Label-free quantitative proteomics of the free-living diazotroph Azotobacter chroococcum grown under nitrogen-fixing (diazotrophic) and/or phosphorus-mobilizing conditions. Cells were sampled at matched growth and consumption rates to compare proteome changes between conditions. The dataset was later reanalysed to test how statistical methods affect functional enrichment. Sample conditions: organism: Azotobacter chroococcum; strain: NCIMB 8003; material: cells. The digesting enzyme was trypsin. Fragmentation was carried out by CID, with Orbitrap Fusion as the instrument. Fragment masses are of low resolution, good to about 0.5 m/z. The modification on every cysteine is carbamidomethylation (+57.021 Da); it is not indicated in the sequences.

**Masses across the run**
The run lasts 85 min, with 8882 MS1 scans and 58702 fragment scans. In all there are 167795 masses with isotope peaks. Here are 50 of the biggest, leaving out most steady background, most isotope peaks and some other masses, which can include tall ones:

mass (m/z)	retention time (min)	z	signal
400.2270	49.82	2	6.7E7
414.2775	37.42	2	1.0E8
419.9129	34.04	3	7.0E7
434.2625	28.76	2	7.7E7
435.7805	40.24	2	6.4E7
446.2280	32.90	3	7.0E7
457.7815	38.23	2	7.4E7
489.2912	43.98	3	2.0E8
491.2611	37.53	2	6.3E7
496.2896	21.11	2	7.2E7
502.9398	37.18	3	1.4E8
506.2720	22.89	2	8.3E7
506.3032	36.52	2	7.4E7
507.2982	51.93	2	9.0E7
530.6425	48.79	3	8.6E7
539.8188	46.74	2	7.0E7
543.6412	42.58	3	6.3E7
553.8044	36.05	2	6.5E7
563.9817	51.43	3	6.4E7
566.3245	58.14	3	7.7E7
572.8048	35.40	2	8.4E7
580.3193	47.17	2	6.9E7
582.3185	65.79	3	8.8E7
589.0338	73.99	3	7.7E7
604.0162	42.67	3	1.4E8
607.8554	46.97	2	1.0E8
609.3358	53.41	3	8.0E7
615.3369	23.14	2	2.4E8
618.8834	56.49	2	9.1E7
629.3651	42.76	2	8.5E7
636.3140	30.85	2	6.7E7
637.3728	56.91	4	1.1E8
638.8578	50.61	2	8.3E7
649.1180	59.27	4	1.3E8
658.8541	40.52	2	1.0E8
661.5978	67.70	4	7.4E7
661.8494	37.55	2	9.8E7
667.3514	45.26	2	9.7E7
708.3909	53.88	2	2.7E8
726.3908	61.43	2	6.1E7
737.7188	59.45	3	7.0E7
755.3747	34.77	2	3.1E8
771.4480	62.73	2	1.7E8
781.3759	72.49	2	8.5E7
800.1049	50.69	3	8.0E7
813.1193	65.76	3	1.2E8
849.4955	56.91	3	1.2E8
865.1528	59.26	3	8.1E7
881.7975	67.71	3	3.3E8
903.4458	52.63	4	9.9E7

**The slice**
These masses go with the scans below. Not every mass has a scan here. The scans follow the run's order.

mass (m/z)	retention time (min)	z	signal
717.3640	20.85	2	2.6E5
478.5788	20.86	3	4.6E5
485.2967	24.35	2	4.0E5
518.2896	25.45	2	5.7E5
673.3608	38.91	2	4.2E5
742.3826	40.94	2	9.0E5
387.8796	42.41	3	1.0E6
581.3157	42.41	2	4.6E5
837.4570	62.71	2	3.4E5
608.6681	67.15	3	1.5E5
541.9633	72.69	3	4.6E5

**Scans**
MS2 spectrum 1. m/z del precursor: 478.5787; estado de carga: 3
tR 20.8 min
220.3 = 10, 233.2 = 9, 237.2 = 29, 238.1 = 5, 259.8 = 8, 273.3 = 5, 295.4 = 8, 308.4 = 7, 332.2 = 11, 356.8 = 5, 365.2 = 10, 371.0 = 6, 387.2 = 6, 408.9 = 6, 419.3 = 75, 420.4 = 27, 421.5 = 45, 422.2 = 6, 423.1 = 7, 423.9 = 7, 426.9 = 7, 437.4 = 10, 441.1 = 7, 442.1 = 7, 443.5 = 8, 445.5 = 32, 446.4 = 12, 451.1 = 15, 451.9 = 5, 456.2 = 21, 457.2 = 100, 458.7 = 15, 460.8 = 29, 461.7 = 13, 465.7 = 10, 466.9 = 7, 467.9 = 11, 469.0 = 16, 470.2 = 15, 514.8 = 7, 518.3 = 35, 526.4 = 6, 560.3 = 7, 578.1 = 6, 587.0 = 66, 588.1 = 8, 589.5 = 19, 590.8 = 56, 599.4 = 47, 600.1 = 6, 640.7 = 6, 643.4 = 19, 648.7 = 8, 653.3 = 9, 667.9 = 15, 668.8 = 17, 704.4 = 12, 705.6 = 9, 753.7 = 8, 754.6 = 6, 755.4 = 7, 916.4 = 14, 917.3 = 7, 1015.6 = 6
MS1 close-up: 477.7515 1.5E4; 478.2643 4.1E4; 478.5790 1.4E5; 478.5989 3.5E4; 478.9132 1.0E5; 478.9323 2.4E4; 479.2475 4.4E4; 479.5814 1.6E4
Potential peptides:
#1 VHQDYSDAVSGKK	confident, 99%
Fragment ions:
220.3 = 10 <?>, 233.2 = 9 <?>, 237.2 = 29 <b2>, 238.1 = 5 <?>, 259.8 = 8 <y5^2>, 273.3 = 5 <?>, 295.4 = 8 <y6^2>, 308.4 = 7 <?>, 332.2 = 11 <y3>, 356.8 = 5 <?>, 365.2 = 10 <b3>, 371.0 = 6 <?>, 387.2 = 6 <y8-H2O^2>, 408.9 = 6 <?>, 419.3 = 75 <y4>, 420.4 = 27 <y4 13C>, 421.5 = 45 <?>, 422.2 = 6 <?>, 423.1 = 7 <?>, 423.9 = 7 <?>, 426.9 = 7 <?>, 437.4 = 10 <?>, 441.1 = 7 <?>, 442.1 = 7 <?>, 443.5 = 8 <?>, 445.5 = 32 <?>, 446.4 = 12 <?>, 451.1 = 15 <?>, 451.9 = 5 <?>, 456.2 = 21 <?>, 457.2 = 100 <?>, 458.7 = 15 <b8^2>, 460.8 = 29 <?>, 461.7 = 13 <?>, 465.7 = 10 <?>, 466.9 = 7 <?>, 467.9 = 11 <?>, 469.0 = 16 <?>, 470.2 = 15 <?>, 514.8 = 7 <?>, 518.3 = 35 <y5>, 526.4 = 6 <y10-H2O^2>, 560.3 = 7 <?>, 578.1 = 6 <?>, 587.0 = 66 <?>, 588.1 = 8 <?>, 589.5 = 19 <y6>, 590.8 = 56 <?>, 599.4 = 47 <y11^2>, 600.1 = 6 <?>, 640.7 = 6 <?>, 643.4 = 19 <b5>, 648.7 = 8 <?>, 653.3 = 9 <?>, 667.9 = 15 <y12^2>, 668.8 = 17 <?>, 704.4 = 12 <y7>, 705.6 = 9 <?>, 753.7 = 8 <?>, 754.6 = 6 <?>, 755.4 = 7 <?>, 916.4 = 14 <b8>, 917.3 = 7 <b8 13C>, 1015.6 = 6 <?>

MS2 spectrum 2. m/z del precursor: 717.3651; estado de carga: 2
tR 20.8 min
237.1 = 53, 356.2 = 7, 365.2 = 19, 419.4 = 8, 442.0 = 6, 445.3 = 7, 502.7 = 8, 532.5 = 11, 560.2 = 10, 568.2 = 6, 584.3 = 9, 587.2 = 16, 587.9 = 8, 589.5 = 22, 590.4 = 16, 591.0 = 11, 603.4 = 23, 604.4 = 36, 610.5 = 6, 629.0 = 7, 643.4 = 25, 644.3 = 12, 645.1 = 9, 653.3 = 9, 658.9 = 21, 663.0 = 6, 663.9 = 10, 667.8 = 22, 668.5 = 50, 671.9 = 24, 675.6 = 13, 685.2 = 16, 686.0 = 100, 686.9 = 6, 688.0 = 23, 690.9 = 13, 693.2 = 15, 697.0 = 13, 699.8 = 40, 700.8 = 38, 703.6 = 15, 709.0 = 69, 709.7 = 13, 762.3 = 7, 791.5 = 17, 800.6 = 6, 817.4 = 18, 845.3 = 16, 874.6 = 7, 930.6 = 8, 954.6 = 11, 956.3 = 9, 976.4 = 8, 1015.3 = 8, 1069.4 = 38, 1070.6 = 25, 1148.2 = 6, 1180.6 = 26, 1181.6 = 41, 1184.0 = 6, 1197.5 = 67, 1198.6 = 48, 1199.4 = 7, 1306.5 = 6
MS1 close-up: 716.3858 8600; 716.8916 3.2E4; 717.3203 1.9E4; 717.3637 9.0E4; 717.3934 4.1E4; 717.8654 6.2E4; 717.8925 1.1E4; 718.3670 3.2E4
The same neutral mass as scan 1, at another charge and at about the same time. Recurring here: scan 1's b2, b3, b5, y4 and y12^2.
Potential peptides:
#1 VHQDYSDAVSGKK	confident, 99%
Fragment ions:
237.1 = 53 <b2>, 356.2 = 7 <?>, 365.2 = 19 <b3>, 419.4 = 8 <y4>, 442.0 = 6 <?>, 445.3 = 7 <?>, 502.7 = 8 <?>, 532.5 = 11 <?>, 560.2 = 10 <?>, 568.2 = 6 <?>, 584.3 = 9 <?>, 587.2 = 16 <?>, 587.9 = 8 <?>, 589.5 = 22 <?>, 590.4 = 16 <?>, 591.0 = 11 <?>, 603.4 = 23 <?>, 604.4 = 36 <?>, 610.5 = 6 <?>, 629.0 = 7 <?>, 643.4 = 25 <b5>, 644.3 = 12 <b5 13C>, 645.1 = 9 <?>, 653.3 = 9 <?>, 658.9 = 21 <?>, 663.0 = 6 <?>, 663.9 = 10 <?>, 667.8 = 22 <y12^2>, 668.5 = 50 <?>, 671.9 = 24 <?>, 675.6 = 13 <?>, 685.2 = 16 <?>, 686.0 = 100 <?>, 686.9 = 6 <?>, 688.0 = 23 <?>, 690.9 = 13 <?>, 693.2 = 15 <?>, 697.0 = 13 <?>, 699.8 = 40 <?>, 700.8 = 38 <?>, 703.6 = 15 <?>, 709.0 = 69 <?>, 709.7 = 13 <?>, 762.3 = 7 <?>, 791.5 = 17 <y8>, 800.6 = 6 <?>, 817.4 = 18 <?>, 845.3 = 16 <b7>, 874.6 = 7 <?>, 930.6 = 8 <?>, 954.6 = 11 <?>, 956.3 = 9 <?>, 976.4 = 8 <?>, 1015.3 = 8 <b9>, 1069.4 = 38 <y10>, 1070.6 = 25 <y10 13C>, 1148.2 = 6 <?>, 1180.6 = 26 <y11-NH3>, 1181.6 = 41 <?>, 1184.0 = 6 <?>, 1197.5 = 67 <y11>, 1198.6 = 48 <y11 13C>, 1199.4 = 7 <?>, 1306.5 = 6 <?>

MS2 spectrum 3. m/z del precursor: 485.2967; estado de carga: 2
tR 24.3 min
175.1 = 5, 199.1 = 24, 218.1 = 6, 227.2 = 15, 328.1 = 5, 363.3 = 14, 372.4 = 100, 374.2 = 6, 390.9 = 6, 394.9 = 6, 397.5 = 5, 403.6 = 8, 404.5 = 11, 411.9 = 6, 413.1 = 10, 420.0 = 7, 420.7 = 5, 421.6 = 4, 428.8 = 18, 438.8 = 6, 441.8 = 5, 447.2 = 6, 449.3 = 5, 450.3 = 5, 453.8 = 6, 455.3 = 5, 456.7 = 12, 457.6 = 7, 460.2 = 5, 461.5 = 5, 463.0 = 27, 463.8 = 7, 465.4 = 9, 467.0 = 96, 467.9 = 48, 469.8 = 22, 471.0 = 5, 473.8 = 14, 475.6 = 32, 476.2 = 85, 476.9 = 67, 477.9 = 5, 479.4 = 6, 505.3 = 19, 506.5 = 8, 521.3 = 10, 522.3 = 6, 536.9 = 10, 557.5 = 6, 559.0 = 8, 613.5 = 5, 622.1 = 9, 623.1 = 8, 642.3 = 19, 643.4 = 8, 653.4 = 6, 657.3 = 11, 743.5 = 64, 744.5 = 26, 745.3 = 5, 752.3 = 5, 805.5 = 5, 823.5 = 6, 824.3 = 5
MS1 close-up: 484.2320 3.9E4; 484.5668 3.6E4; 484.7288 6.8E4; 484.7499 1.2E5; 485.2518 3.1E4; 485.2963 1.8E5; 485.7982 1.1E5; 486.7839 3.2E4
Potential peptides:
#1 LLTHSSLAK	fairly confident, 85%
Fragment ions:
175.1 = 5 <?>, 199.1 = 24 <a2>, 218.1 = 6 <y2>, 227.2 = 15 <b2>, 328.1 = 5 <b3>, 363.3 = 14 <y7-H2O^2>, 372.4 = 100 <y7^2>, 374.2 = 6 <?>, 390.9 = 6 <?>, 394.9 = 6 <?>, 397.5 = 5 <?>, 403.6 = 8 <?>, 404.5 = 11 <?>, 411.9 = 6 <?>, 413.1 = 10 <?>, 420.0 = 7 <?>, 420.7 = 5 <?>, 421.6 = 4 <?>, 428.8 = 18 <y8^2>, 438.8 = 6 <?>, 441.8 = 5 <?>, 447.2 = 6 <b4-H2O>, 449.3 = 5 <?>, 450.3 = 5 <?>, 453.8 = 6 <?>, 455.3 = 5 <?>, 456.7 = 12 <?>, 457.6 = 7 <?>, 460.2 = 5 <?>, 461.5 = 5 <?>, 463.0 = 27 <?>, 463.8 = 7 <?>, 465.4 = 9 <b4>, 467.0 = 96 <?>, 467.9 = 48 <?>, 469.8 = 22 <?>, 471.0 = 5 <?>, 473.8 = 14 <?>, 475.6 = 32 <?>, 476.2 = 85 <parent-H2O^2>, 476.9 = 67 <?>, 477.9 = 5 <?>, 479.4 = 6 <?>, 505.3 = 19 <y5>, 506.5 = 8 <y5 13C>, 521.3 = 10 <?>, 522.3 = 6 <?>, 536.9 = 10 <?>, 557.5 = 6 <?>, 559.0 = 8 <?>, 613.5 = 5 <?>, 622.1 = 9 <?>, 623.1 = 8 <?>, 642.3 = 19 <y6>, 643.4 = 8 <y6 13C>, 653.4 = 6 <?>, 657.3 = 11 <?>, 743.5 = 64 <y7>, 744.5 = 26 <y7 13C>, 745.3 = 5 <?>, 752.3 = 5 <b7>, 805.5 = 5 <b8-H2O>, 823.5 = 6 <b8>, 824.3 = 5 <?>

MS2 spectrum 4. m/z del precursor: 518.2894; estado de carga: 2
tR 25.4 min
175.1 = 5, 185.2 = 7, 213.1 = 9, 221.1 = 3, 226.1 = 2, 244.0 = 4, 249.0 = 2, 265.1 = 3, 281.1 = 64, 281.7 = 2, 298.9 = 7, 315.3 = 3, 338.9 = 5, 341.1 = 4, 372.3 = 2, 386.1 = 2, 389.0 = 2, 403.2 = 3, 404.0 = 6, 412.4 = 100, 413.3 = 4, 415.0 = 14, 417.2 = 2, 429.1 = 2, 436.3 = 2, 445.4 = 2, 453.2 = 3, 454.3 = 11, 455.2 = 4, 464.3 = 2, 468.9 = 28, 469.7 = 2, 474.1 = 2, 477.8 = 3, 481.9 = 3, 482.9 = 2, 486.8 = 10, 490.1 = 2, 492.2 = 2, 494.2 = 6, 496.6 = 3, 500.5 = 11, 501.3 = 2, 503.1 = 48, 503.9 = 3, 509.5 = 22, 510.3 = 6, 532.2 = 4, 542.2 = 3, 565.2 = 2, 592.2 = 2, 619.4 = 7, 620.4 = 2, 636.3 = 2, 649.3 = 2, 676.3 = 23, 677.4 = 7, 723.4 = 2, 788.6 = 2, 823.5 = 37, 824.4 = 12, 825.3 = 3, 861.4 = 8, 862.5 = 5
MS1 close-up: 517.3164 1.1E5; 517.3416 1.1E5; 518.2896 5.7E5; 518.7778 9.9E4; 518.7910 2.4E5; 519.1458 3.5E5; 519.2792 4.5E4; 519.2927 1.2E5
Potential peptides:
#1 VLFGSKNDR	confident, 99%
Fragment ions:
175.1 = 5 <y1>, 185.2 = 7 <a2>, 213.1 = 9 <b2>, 221.1 = 3 <?>, 226.1 = 2 <?>, 244.0 = 4 <?>, 249.0 = 2 <?>, 265.1 = 3 <?>, 281.1 = 64 <?>, 281.7 = 2 <?>, 298.9 = 7 <?>, 315.3 = 3 <?>, 338.9 = 5 <?>, 341.1 = 4 <?>, 372.3 = 2 <?>, 386.1 = 2 <?>, 389.0 = 2 <?>, 403.2 = 3 <?>, 404.0 = 6 <?>, 412.4 = 100 <y7^2>, 413.3 = 4 <?>, 415.0 = 14 <?>, 417.2 = 2 <b4>, 429.1 = 2 <?>, 436.3 = 2 <?>, 445.4 = 2 <?>, 453.2 = 3 <?>, 454.3 = 11 <?>, 455.2 = 4 <?>, 464.3 = 2 <?>, 468.9 = 28 <y8^2>, 469.7 = 2 <?>, 474.1 = 2 <?>, 477.8 = 3 <?>, 481.9 = 3 <?>, 482.9 = 2 <?>, 486.8 = 10 <?>, 490.1 = 2 <?>, 492.2 = 2 <?>, 494.2 = 6 <?>, 496.6 = 3 <?>, 500.5 = 11 <?>, 501.3 = 2 <?>, 503.1 = 48 <?>, 503.9 = 3 <?>, 509.5 = 22 <parent-H2O^2>, 510.3 = 6 <?>, 532.2 = 4 <y4>, 542.2 = 3 <?>, 565.2 = 2 <?>, 592.2 = 2 <?>, 619.4 = 7 <y5>, 620.4 = 2 <y5 13C>, 636.3 = 2 <?>, 649.3 = 2 <?>, 676.3 = 23 <y6>, 677.4 = 7 <y6 13C>, 723.4 = 2 <?>, 788.6 = 2 <?>, 823.5 = 37 <y7>, 824.4 = 12 <y7 13C>, 825.3 = 3 <?>, 861.4 = 8 <b8>, 862.5 = 5 <b8 13C>

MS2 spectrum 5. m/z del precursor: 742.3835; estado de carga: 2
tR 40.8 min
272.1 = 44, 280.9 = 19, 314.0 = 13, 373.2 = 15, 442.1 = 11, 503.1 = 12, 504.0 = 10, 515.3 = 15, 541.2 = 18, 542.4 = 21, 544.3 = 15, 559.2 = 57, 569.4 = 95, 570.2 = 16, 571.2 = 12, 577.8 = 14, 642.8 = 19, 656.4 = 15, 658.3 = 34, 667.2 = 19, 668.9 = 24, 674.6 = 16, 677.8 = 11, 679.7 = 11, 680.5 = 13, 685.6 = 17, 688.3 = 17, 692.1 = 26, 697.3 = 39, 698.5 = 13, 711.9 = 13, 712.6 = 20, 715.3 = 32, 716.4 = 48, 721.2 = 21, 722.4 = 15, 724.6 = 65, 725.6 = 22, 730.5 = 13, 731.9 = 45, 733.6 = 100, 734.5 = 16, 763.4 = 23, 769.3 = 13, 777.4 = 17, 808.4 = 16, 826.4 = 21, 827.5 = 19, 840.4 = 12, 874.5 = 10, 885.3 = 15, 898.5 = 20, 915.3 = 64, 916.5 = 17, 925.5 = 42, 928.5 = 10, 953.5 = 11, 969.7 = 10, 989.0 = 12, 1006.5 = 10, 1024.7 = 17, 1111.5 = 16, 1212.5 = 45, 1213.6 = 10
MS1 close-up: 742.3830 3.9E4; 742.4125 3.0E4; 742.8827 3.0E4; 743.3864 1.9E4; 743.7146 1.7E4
Potential peptides:
#1 DSEQVVEQPVTPR	confident, 99%
Fragment ions:
272.1 = 44 <y2>, 280.9 = 19 <?>, 314.0 = 13 <b3-H2O>, 373.2 = 15 <y3>, 442.1 = 11 <b4-H2O>, 503.1 = 12 <?>, 504.0 = 10 <?>, 515.3 = 15 <?>, 541.2 = 18 <b5-H2O>, 542.4 = 21 <?>, 544.3 = 15 <?>, 559.2 = 57 <b5>, 569.4 = 95 <y5>, 570.2 = 16 <y5 13C>, 571.2 = 12 <?>, 577.8 = 14 <?>, 642.8 = 19 <?>, 656.4 = 15 <?>, 658.3 = 34 <b6>, 667.2 = 19 <?>, 668.9 = 24 <?>, 674.6 = 16 <?>, 677.8 = 11 <?>, 679.7 = 11 <?>, 680.5 = 13 <?>, 685.6 = 17 <?>, 688.3 = 17 <?>, 692.1 = 26 <?>, 697.3 = 39 <y6>, 698.5 = 13 <y6 13C>, 711.9 = 13 <?>, 712.6 = 20 <?>, 715.3 = 32 <?>, 716.4 = 48 <?>, 721.2 = 21 <?>, 722.4 = 15 <?>, 724.6 = 65 <?>, 725.6 = 22 <?>, 730.5 = 13 <?>, 731.9 = 45 <?>, 733.6 = 100 <parent-H2O^2>, 734.5 = 16 <?>, 763.4 = 23 <?>, 769.3 = 13 <b7-H2O>, 777.4 = 17 <?>, 808.4 = 16 <y7-H2O>, 826.4 = 21 <y7>, 827.5 = 19 <?>, 840.4 = 12 <?>, 874.5 = 10 <?>, 885.3 = 15 <?>, 898.5 = 20 <?>, 915.3 = 64 <b8>, 916.5 = 17 <?>, 925.5 = 42 <y8>, 928.5 = 10 <?>, 953.5 = 11 <?>, 969.7 = 10 <?>, 989.0 = 12 <?>, 1006.5 = 10 <y9-H2O>, 1024.7 = 17 <y9>, 1111.5 = 16 <b10>, 1212.5 = 45 <b11>, 1213.6 = 10 <b11 13C>

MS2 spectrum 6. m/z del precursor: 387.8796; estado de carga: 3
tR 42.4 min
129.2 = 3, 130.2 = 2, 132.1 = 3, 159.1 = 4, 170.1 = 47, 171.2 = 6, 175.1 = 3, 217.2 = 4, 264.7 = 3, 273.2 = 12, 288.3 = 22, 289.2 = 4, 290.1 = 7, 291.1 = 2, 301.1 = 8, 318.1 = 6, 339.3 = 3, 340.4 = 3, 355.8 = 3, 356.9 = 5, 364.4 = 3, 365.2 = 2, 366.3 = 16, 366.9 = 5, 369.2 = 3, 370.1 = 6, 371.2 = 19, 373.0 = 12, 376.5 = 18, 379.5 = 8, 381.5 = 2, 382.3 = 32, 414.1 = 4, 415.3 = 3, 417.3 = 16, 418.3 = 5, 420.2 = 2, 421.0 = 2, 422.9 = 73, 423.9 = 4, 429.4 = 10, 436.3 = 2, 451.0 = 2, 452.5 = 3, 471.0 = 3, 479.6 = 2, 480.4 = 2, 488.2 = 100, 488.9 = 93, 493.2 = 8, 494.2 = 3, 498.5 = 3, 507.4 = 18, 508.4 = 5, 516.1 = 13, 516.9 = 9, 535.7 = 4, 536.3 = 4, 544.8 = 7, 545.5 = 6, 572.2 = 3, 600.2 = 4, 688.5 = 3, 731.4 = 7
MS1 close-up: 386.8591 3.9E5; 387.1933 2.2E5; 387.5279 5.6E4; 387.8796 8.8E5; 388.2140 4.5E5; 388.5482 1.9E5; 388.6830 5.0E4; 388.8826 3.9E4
Potential peptides:
#1 WMIGEKEIR	confident, 99%
Fragment ions:
129.2 = 3 <?>, 130.2 = 2 <?>, 132.1 = 3 <?>, 159.1 = 4 <?>, 170.1 = 47 <?>, 171.2 = 6 <?>, 175.1 = 3 <y1>, 217.2 = 4 <?>, 264.7 = 3 <?>, 273.2 = 12 <y4^2>, 288.3 = 22 <y2>, 289.2 = 4 <?>, 290.1 = 7 <?>, 291.1 = 2 <?>, 301.1 = 8 <?>, 318.1 = 6 <b2>, 339.3 = 3 <?>, 340.4 = 3 <?>, 355.8 = 3 <?>, 356.9 = 5 <?>, 364.4 = 3 <?>, 365.2 = 2 <?>, 366.3 = 16 <y6^2>, 366.9 = 5 <?>, 369.2 = 3 <?>, 370.1 = 6 <?>, 371.2 = 19 <?>, 373.0 = 12 <b6^2>, 376.5 = 18 <?>, 379.5 = 8 <?>, 381.5 = 2 <?>, 382.3 = 32 <parent-H2O^3>, 414.1 = 4 <?>, 415.3 = 3 <?>, 417.3 = 16 <y3>, 418.3 = 5 <y3 13C>, 420.2 = 2 <?>, 421.0 = 2 <?>, 422.9 = 73 <y7^2>, 423.9 = 4 <?>, 429.4 = 10 <?>, 436.3 = 2 <?>, 451.0 = 2 <?>, 452.5 = 3 <?>, 471.0 = 3 <?>, 479.6 = 2 <?>, 480.4 = 2 <?>, 488.2 = 100 <b4 or y8^2>, 488.9 = 93 <?>, 493.2 = 8 <?>, 494.2 = 3 <?>, 498.5 = 3 <?>, 507.4 = 18 <?>, 508.4 = 5 <?>, 516.1 = 13 <?>, 516.9 = 9 <?>, 535.7 = 4 <?>, 536.3 = 4 <?>, 544.8 = 7 <?>, 545.5 = 6 <y4>, 572.2 = 3 <?>, 600.2 = 4 <?>, 688.5 = 3 <?>, 731.4 = 7 <y6>

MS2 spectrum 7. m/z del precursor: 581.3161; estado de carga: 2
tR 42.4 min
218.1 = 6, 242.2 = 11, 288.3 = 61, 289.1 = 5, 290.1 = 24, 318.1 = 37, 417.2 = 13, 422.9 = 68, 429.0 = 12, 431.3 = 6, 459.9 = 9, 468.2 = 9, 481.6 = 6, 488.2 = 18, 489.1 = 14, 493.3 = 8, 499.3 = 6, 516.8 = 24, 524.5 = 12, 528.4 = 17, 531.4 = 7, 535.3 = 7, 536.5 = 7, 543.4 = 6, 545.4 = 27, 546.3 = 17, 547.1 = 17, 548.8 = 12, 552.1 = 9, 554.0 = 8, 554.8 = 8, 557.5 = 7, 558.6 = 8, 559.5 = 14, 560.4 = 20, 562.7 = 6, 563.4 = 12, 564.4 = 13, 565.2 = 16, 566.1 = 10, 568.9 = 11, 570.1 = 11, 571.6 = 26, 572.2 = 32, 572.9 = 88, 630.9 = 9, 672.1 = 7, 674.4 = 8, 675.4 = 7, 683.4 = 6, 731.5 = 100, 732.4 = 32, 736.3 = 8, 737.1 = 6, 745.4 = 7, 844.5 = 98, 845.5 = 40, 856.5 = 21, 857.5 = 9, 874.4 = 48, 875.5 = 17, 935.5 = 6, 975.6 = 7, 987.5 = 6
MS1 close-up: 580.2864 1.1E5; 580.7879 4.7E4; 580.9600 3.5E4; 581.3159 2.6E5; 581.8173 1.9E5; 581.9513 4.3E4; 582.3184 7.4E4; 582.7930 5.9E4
The same neutral mass as scan 6, at another charge and at about the same time. Shared peaks include that scan's b2, y2, y3, y4, y6 and y7^2.
Potential peptides:
#1 WMIGEKEIR	confident, 99%
Fragment ions:
218.1 = 6 <?>, 242.2 = 11 <?>, 288.3 = 61 <y2>, 289.1 = 5 <?>, 290.1 = 24 <a2>, 318.1 = 37 <b2>, 417.2 = 13 <y3>, 422.9 = 68 <y7^2>, 429.0 = 12 <?>, 431.3 = 6 <b3>, 459.9 = 9 <?>, 468.2 = 9 <?>, 481.6 = 6 <?>, 488.2 = 18 <b4>, 489.1 = 14 <?>, 493.3 = 8 <?>, 499.3 = 6 <?>, 516.8 = 24 <?>, 524.5 = 12 <?>, 528.4 = 17 <?>, 531.4 = 7 <?>, 535.3 = 7 <?>, 536.5 = 7 <?>, 543.4 = 6 <?>, 545.4 = 27 <y4>, 546.3 = 17 <?>, 547.1 = 17 <?>, 548.8 = 12 <?>, 552.1 = 9 <?>, 554.0 = 8 <?>, 554.8 = 8 <?>, 557.5 = 7 <?>, 558.6 = 8 <?>, 559.5 = 14 <?>, 560.4 = 20 <?>, 562.7 = 6 <?>, 563.4 = 12 <?>, 564.4 = 13 <?>, 565.2 = 16 <?>, 566.1 = 10 <?>, 568.9 = 11 <?>, 570.1 = 11 <?>, 571.6 = 26 <?>, 572.2 = 32 <parent-H2O^2>, 572.9 = 88 <?>, 630.9 = 9 <?>, 672.1 = 7 <?>, 674.4 = 8 <y5>, 675.4 = 7 <?>, 683.4 = 6 <?>, 731.5 = 100 <y6>, 732.4 = 32 <y6 13C>, 736.3 = 8 <?>, 737.1 = 6 <?>, 745.4 = 7 <b6>, 844.5 = 98 <y7>, 845.5 = 40 <y7 13C>, 856.5 = 21 <b7-H2O>, 857.5 = 9 <b7-H2O 13C>, 874.4 = 48 <b7>, 875.5 = 17 <b7 13C>, 935.5 = 6 <?>, 975.6 = 7 <y8>, 987.5 = 6 <b8>

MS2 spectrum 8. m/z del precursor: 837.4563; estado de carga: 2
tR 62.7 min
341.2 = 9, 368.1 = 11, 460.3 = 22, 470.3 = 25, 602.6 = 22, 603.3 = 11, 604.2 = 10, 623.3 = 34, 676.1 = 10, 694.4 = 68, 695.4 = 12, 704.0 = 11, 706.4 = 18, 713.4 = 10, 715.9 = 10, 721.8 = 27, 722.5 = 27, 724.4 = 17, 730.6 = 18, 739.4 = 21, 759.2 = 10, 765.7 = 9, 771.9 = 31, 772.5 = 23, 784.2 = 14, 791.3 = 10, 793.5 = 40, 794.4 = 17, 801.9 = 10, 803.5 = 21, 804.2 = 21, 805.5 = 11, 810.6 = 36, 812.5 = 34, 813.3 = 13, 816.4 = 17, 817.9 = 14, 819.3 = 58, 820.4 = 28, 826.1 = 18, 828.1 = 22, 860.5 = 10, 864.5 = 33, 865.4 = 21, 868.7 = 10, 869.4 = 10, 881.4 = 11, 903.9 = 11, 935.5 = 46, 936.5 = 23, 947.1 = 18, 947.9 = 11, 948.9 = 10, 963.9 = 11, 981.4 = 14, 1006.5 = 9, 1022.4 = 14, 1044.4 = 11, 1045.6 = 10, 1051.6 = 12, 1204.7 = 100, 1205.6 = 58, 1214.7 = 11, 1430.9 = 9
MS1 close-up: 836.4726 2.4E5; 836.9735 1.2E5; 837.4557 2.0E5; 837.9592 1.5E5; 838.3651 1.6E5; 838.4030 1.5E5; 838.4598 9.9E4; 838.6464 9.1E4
Potential peptides:
#1 LLNEPTAAAVAYGLDR	confident, 99%
Fragment ions:
341.2 = 9 <b3>, 368.1 = 11 <?>, 460.3 = 22 <y4>, 470.3 = 25 <b4>, 602.6 = 22 <?>, 603.3 = 11 <?>, 604.2 = 10 <?>, 623.3 = 34 <y5>, 676.1 = 10 <?>, 694.4 = 68 <y6>, 695.4 = 12 <y6 13C>, 704.0 = 11 <?>, 706.4 = 18 <?>, 713.4 = 10 <?>, 715.9 = 10 <?>, 721.8 = 27 <?>, 722.5 = 27 <?>, 724.4 = 17 <y14^2>, 730.6 = 18 <?>, 739.4 = 21 <b7>, 759.2 = 10 <?>, 765.7 = 9 <?>, 771.9 = 31 <?>, 772.5 = 23 <?>, 784.2 = 14 <?>, 791.3 = 10 <?>, 793.5 = 40 <y7>, 794.4 = 17 <y7 13C>, 801.9 = 10 <?>, 803.5 = 21 <?>, 804.2 = 21 <?>, 805.5 = 11 <?>, 810.6 = 36 <b8>, 812.5 = 34 <?>, 813.3 = 13 <?>, 816.4 = 17 <?>, 817.9 = 14 <?>, 819.3 = 58 <?>, 820.4 = 28 <?>, 826.1 = 18 <?>, 828.1 = 22 <?>, 860.5 = 10 <?>, 864.5 = 33 <y8>, 865.4 = 21 <y8 13C>, 868.7 = 10 <?>, 869.4 = 10 <?>, 881.4 = 11 <b9>, 903.9 = 11 <?>, 935.5 = 46 <y9>, 936.5 = 23 <y9 13C>, 947.1 = 18 <?>, 947.9 = 11 <?>, 948.9 = 10 <?>, 963.9 = 11 <?>, 981.4 = 14 <?>, 1006.5 = 9 <y10>, 1022.4 = 14 <?>, 1044.4 = 11 <?>, 1045.6 = 10 <?>, 1051.6 = 12 <b11>, 1204.7 = 100 <y12>, 1205.6 = 58 <y12 13C>, 1214.7 = 11 <b12>, 1430.9 = 9 <?>

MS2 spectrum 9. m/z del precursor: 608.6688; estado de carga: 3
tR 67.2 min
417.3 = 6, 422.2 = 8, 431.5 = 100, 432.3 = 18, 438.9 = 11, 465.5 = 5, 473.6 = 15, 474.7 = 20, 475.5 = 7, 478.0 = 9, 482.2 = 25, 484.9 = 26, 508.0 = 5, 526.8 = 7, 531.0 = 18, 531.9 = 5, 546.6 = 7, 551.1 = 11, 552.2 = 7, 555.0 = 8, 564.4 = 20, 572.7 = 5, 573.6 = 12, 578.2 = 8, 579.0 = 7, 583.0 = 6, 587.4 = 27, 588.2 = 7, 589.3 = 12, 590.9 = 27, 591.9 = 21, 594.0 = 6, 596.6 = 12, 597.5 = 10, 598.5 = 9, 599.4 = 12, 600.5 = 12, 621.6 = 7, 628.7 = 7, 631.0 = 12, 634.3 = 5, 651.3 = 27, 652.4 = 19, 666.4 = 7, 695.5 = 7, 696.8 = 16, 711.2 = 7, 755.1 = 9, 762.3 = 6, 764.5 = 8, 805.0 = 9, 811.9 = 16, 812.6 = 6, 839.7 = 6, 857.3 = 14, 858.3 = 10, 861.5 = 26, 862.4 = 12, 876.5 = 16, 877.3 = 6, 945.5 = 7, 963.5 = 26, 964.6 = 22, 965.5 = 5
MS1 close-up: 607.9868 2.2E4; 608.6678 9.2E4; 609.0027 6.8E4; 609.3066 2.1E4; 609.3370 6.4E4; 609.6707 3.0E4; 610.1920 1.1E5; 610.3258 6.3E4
Potential peptides:
#1 SEVNHVPLSPLSFIER	confident, 99%
Fragment ions:
417.3 = 6 <y3>, 422.2 = 8 <?>, 431.5 = 100 <y7^2>, 432.3 = 18 <?>, 438.9 = 11 <b8^2>, 465.5 = 5 <?>, 473.6 = 15 <?>, 474.7 = 20 <y8^2>, 475.5 = 7 <?>, 478.0 = 9 <?>, 482.2 = 25 <b9^2>, 484.9 = 26 <?>, 508.0 = 5 <?>, 526.8 = 7 <?>, 531.0 = 18 <?>, 531.9 = 5 <?>, 546.6 = 7 <?>, 551.1 = 11 <?>, 552.2 = 7 <?>, 555.0 = 8 <?>, 564.4 = 20 <y4>, 572.7 = 5 <?>, 573.6 = 12 <?>, 578.2 = 8 <?>, 579.0 = 7 <?>, 583.0 = 6 <?>, 587.4 = 27 <b11^2>, 588.2 = 7 <?>, 589.3 = 12 <?>, 590.9 = 27 <?>, 591.9 = 21 <?>, 594.0 = 6 <?>, 596.6 = 12 <?>, 597.5 = 10 <?>, 598.5 = 9 <?>, 599.4 = 12 <?>, 600.5 = 12 <?>, 621.6 = 7 <?>, 628.7 = 7 <?>, 631.0 = 12 <b12^2>, 634.3 = 5 <?>, 651.3 = 27 <y5>, 652.4 = 19 <?>, 666.4 = 7 <b6>, 695.5 = 7 <?>, 696.8 = 16 <?>, 711.2 = 7 <?>, 755.1 = 9 <y13^2>, 762.3 = 6 <?>, 764.5 = 8 <y6>, 805.0 = 9 <?>, 811.9 = 16 <?>, 812.6 = 6 <?>, 839.7 = 6 <?>, 857.3 = 14 <?>, 858.3 = 10 <?>, 861.5 = 26 <y7>, 862.4 = 12 <y7 13C>, 876.5 = 16 <b8>, 877.3 = 6 <b8 13C>, 945.5 = 7 <b9-H2O>, 963.5 = 26 <b9>, 964.6 = 22 <?>, 965.5 = 5 <?>

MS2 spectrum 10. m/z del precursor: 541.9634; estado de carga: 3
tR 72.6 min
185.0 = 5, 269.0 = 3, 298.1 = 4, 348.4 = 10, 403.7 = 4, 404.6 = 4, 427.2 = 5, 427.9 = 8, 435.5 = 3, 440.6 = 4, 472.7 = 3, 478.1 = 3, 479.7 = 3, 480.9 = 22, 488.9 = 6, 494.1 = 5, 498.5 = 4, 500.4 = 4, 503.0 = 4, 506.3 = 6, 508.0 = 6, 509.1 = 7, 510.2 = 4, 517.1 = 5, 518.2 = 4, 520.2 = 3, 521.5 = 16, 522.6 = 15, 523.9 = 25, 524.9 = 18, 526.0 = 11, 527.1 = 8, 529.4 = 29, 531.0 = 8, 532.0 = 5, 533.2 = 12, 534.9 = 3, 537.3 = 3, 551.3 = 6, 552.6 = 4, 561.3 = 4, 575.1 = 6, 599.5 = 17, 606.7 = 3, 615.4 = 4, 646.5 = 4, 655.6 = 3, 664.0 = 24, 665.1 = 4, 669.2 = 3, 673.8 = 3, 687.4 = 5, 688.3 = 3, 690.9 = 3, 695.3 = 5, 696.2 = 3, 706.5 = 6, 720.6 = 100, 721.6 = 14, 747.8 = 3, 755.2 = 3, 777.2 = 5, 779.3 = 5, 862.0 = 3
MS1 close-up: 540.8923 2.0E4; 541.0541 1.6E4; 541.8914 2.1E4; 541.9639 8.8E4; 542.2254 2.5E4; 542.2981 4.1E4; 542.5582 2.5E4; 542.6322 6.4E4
Potential peptides:
#1 ALLEFLIEPAYHHA	confident, 99%
Fragment ions:
185.0 = 5 <?>, 269.0 = 3 <?>, 298.1 = 4 <b3>, 348.4 = 10 <y6^2>, 403.7 = 4 <?>, 404.6 = 4 <?>, 427.2 = 5 <b4>, 427.9 = 8 <?>, 435.5 = 3 <?>, 440.6 = 4 <?>, 472.7 = 3 <?>, 478.1 = 3 <?>, 479.7 = 3 <?>, 480.9 = 22 <y12^3>, 488.9 = 6 <?>, 494.1 = 5 <?>, 498.5 = 4 <?>, 500.4 = 4 <?>, 503.0 = 4 <?>, 506.3 = 6 <?>, 508.0 = 6 <?>, 509.1 = 7 <?>, 510.2 = 4 <?>, 517.1 = 5 <?>, 518.2 = 4 <?>, 520.2 = 3 <?>, 521.5 = 16 <?>, 522.6 = 15 <?>, 523.9 = 25 <?>, 524.9 = 18 <?>, 526.0 = 11 <?>, 527.1 = 8 <?>, 529.4 = 29 <?>, 531.0 = 8 <?>, 532.0 = 5 <?>, 533.2 = 12 <?>, 534.9 = 3 <?>, 537.3 = 3 <?>, 551.3 = 6 <?>, 552.6 = 4 <?>, 561.3 = 4 <?>, 575.1 = 6 <?>, 599.5 = 17 <y10^2>, 606.7 = 3 <?>, 615.4 = 4 <?>, 646.5 = 4 <?>, 655.6 = 3 <?>, 664.0 = 24 <y11^2>, 665.1 = 4 <?>, 669.2 = 3 <?>, 673.8 = 3 <?>, 687.4 = 5 <b6>, 688.3 = 3 <b6 13C>, 690.9 = 3 <?>, 695.3 = 5 <y6>, 696.2 = 3 <?>, 706.5 = 6 <?>, 720.6 = 100 <y12^2>, 721.6 = 14 <?>, 747.8 = 3 <?>, 755.2 = 3 <?>, 777.2 = 5 <?>, 779.3 = 5 <?>, 862.0 = 3 <?>

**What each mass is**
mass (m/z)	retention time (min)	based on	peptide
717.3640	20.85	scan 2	VHQDYSDAVSGKK
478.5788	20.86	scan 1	VHQDYSDAVSGKK
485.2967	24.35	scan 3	LLTHSSLAK
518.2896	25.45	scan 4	VLFGSKNDR
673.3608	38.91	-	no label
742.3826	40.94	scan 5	DSEQVVEQPVTPR
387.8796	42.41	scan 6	WMIGEKEIR
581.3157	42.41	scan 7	WMIGEKEIR
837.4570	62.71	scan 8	LLNEPTAAAVAYGLDR
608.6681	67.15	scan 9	SEVNHVPLSPLSFIER
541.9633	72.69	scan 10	ALLEFLIEPAYHHA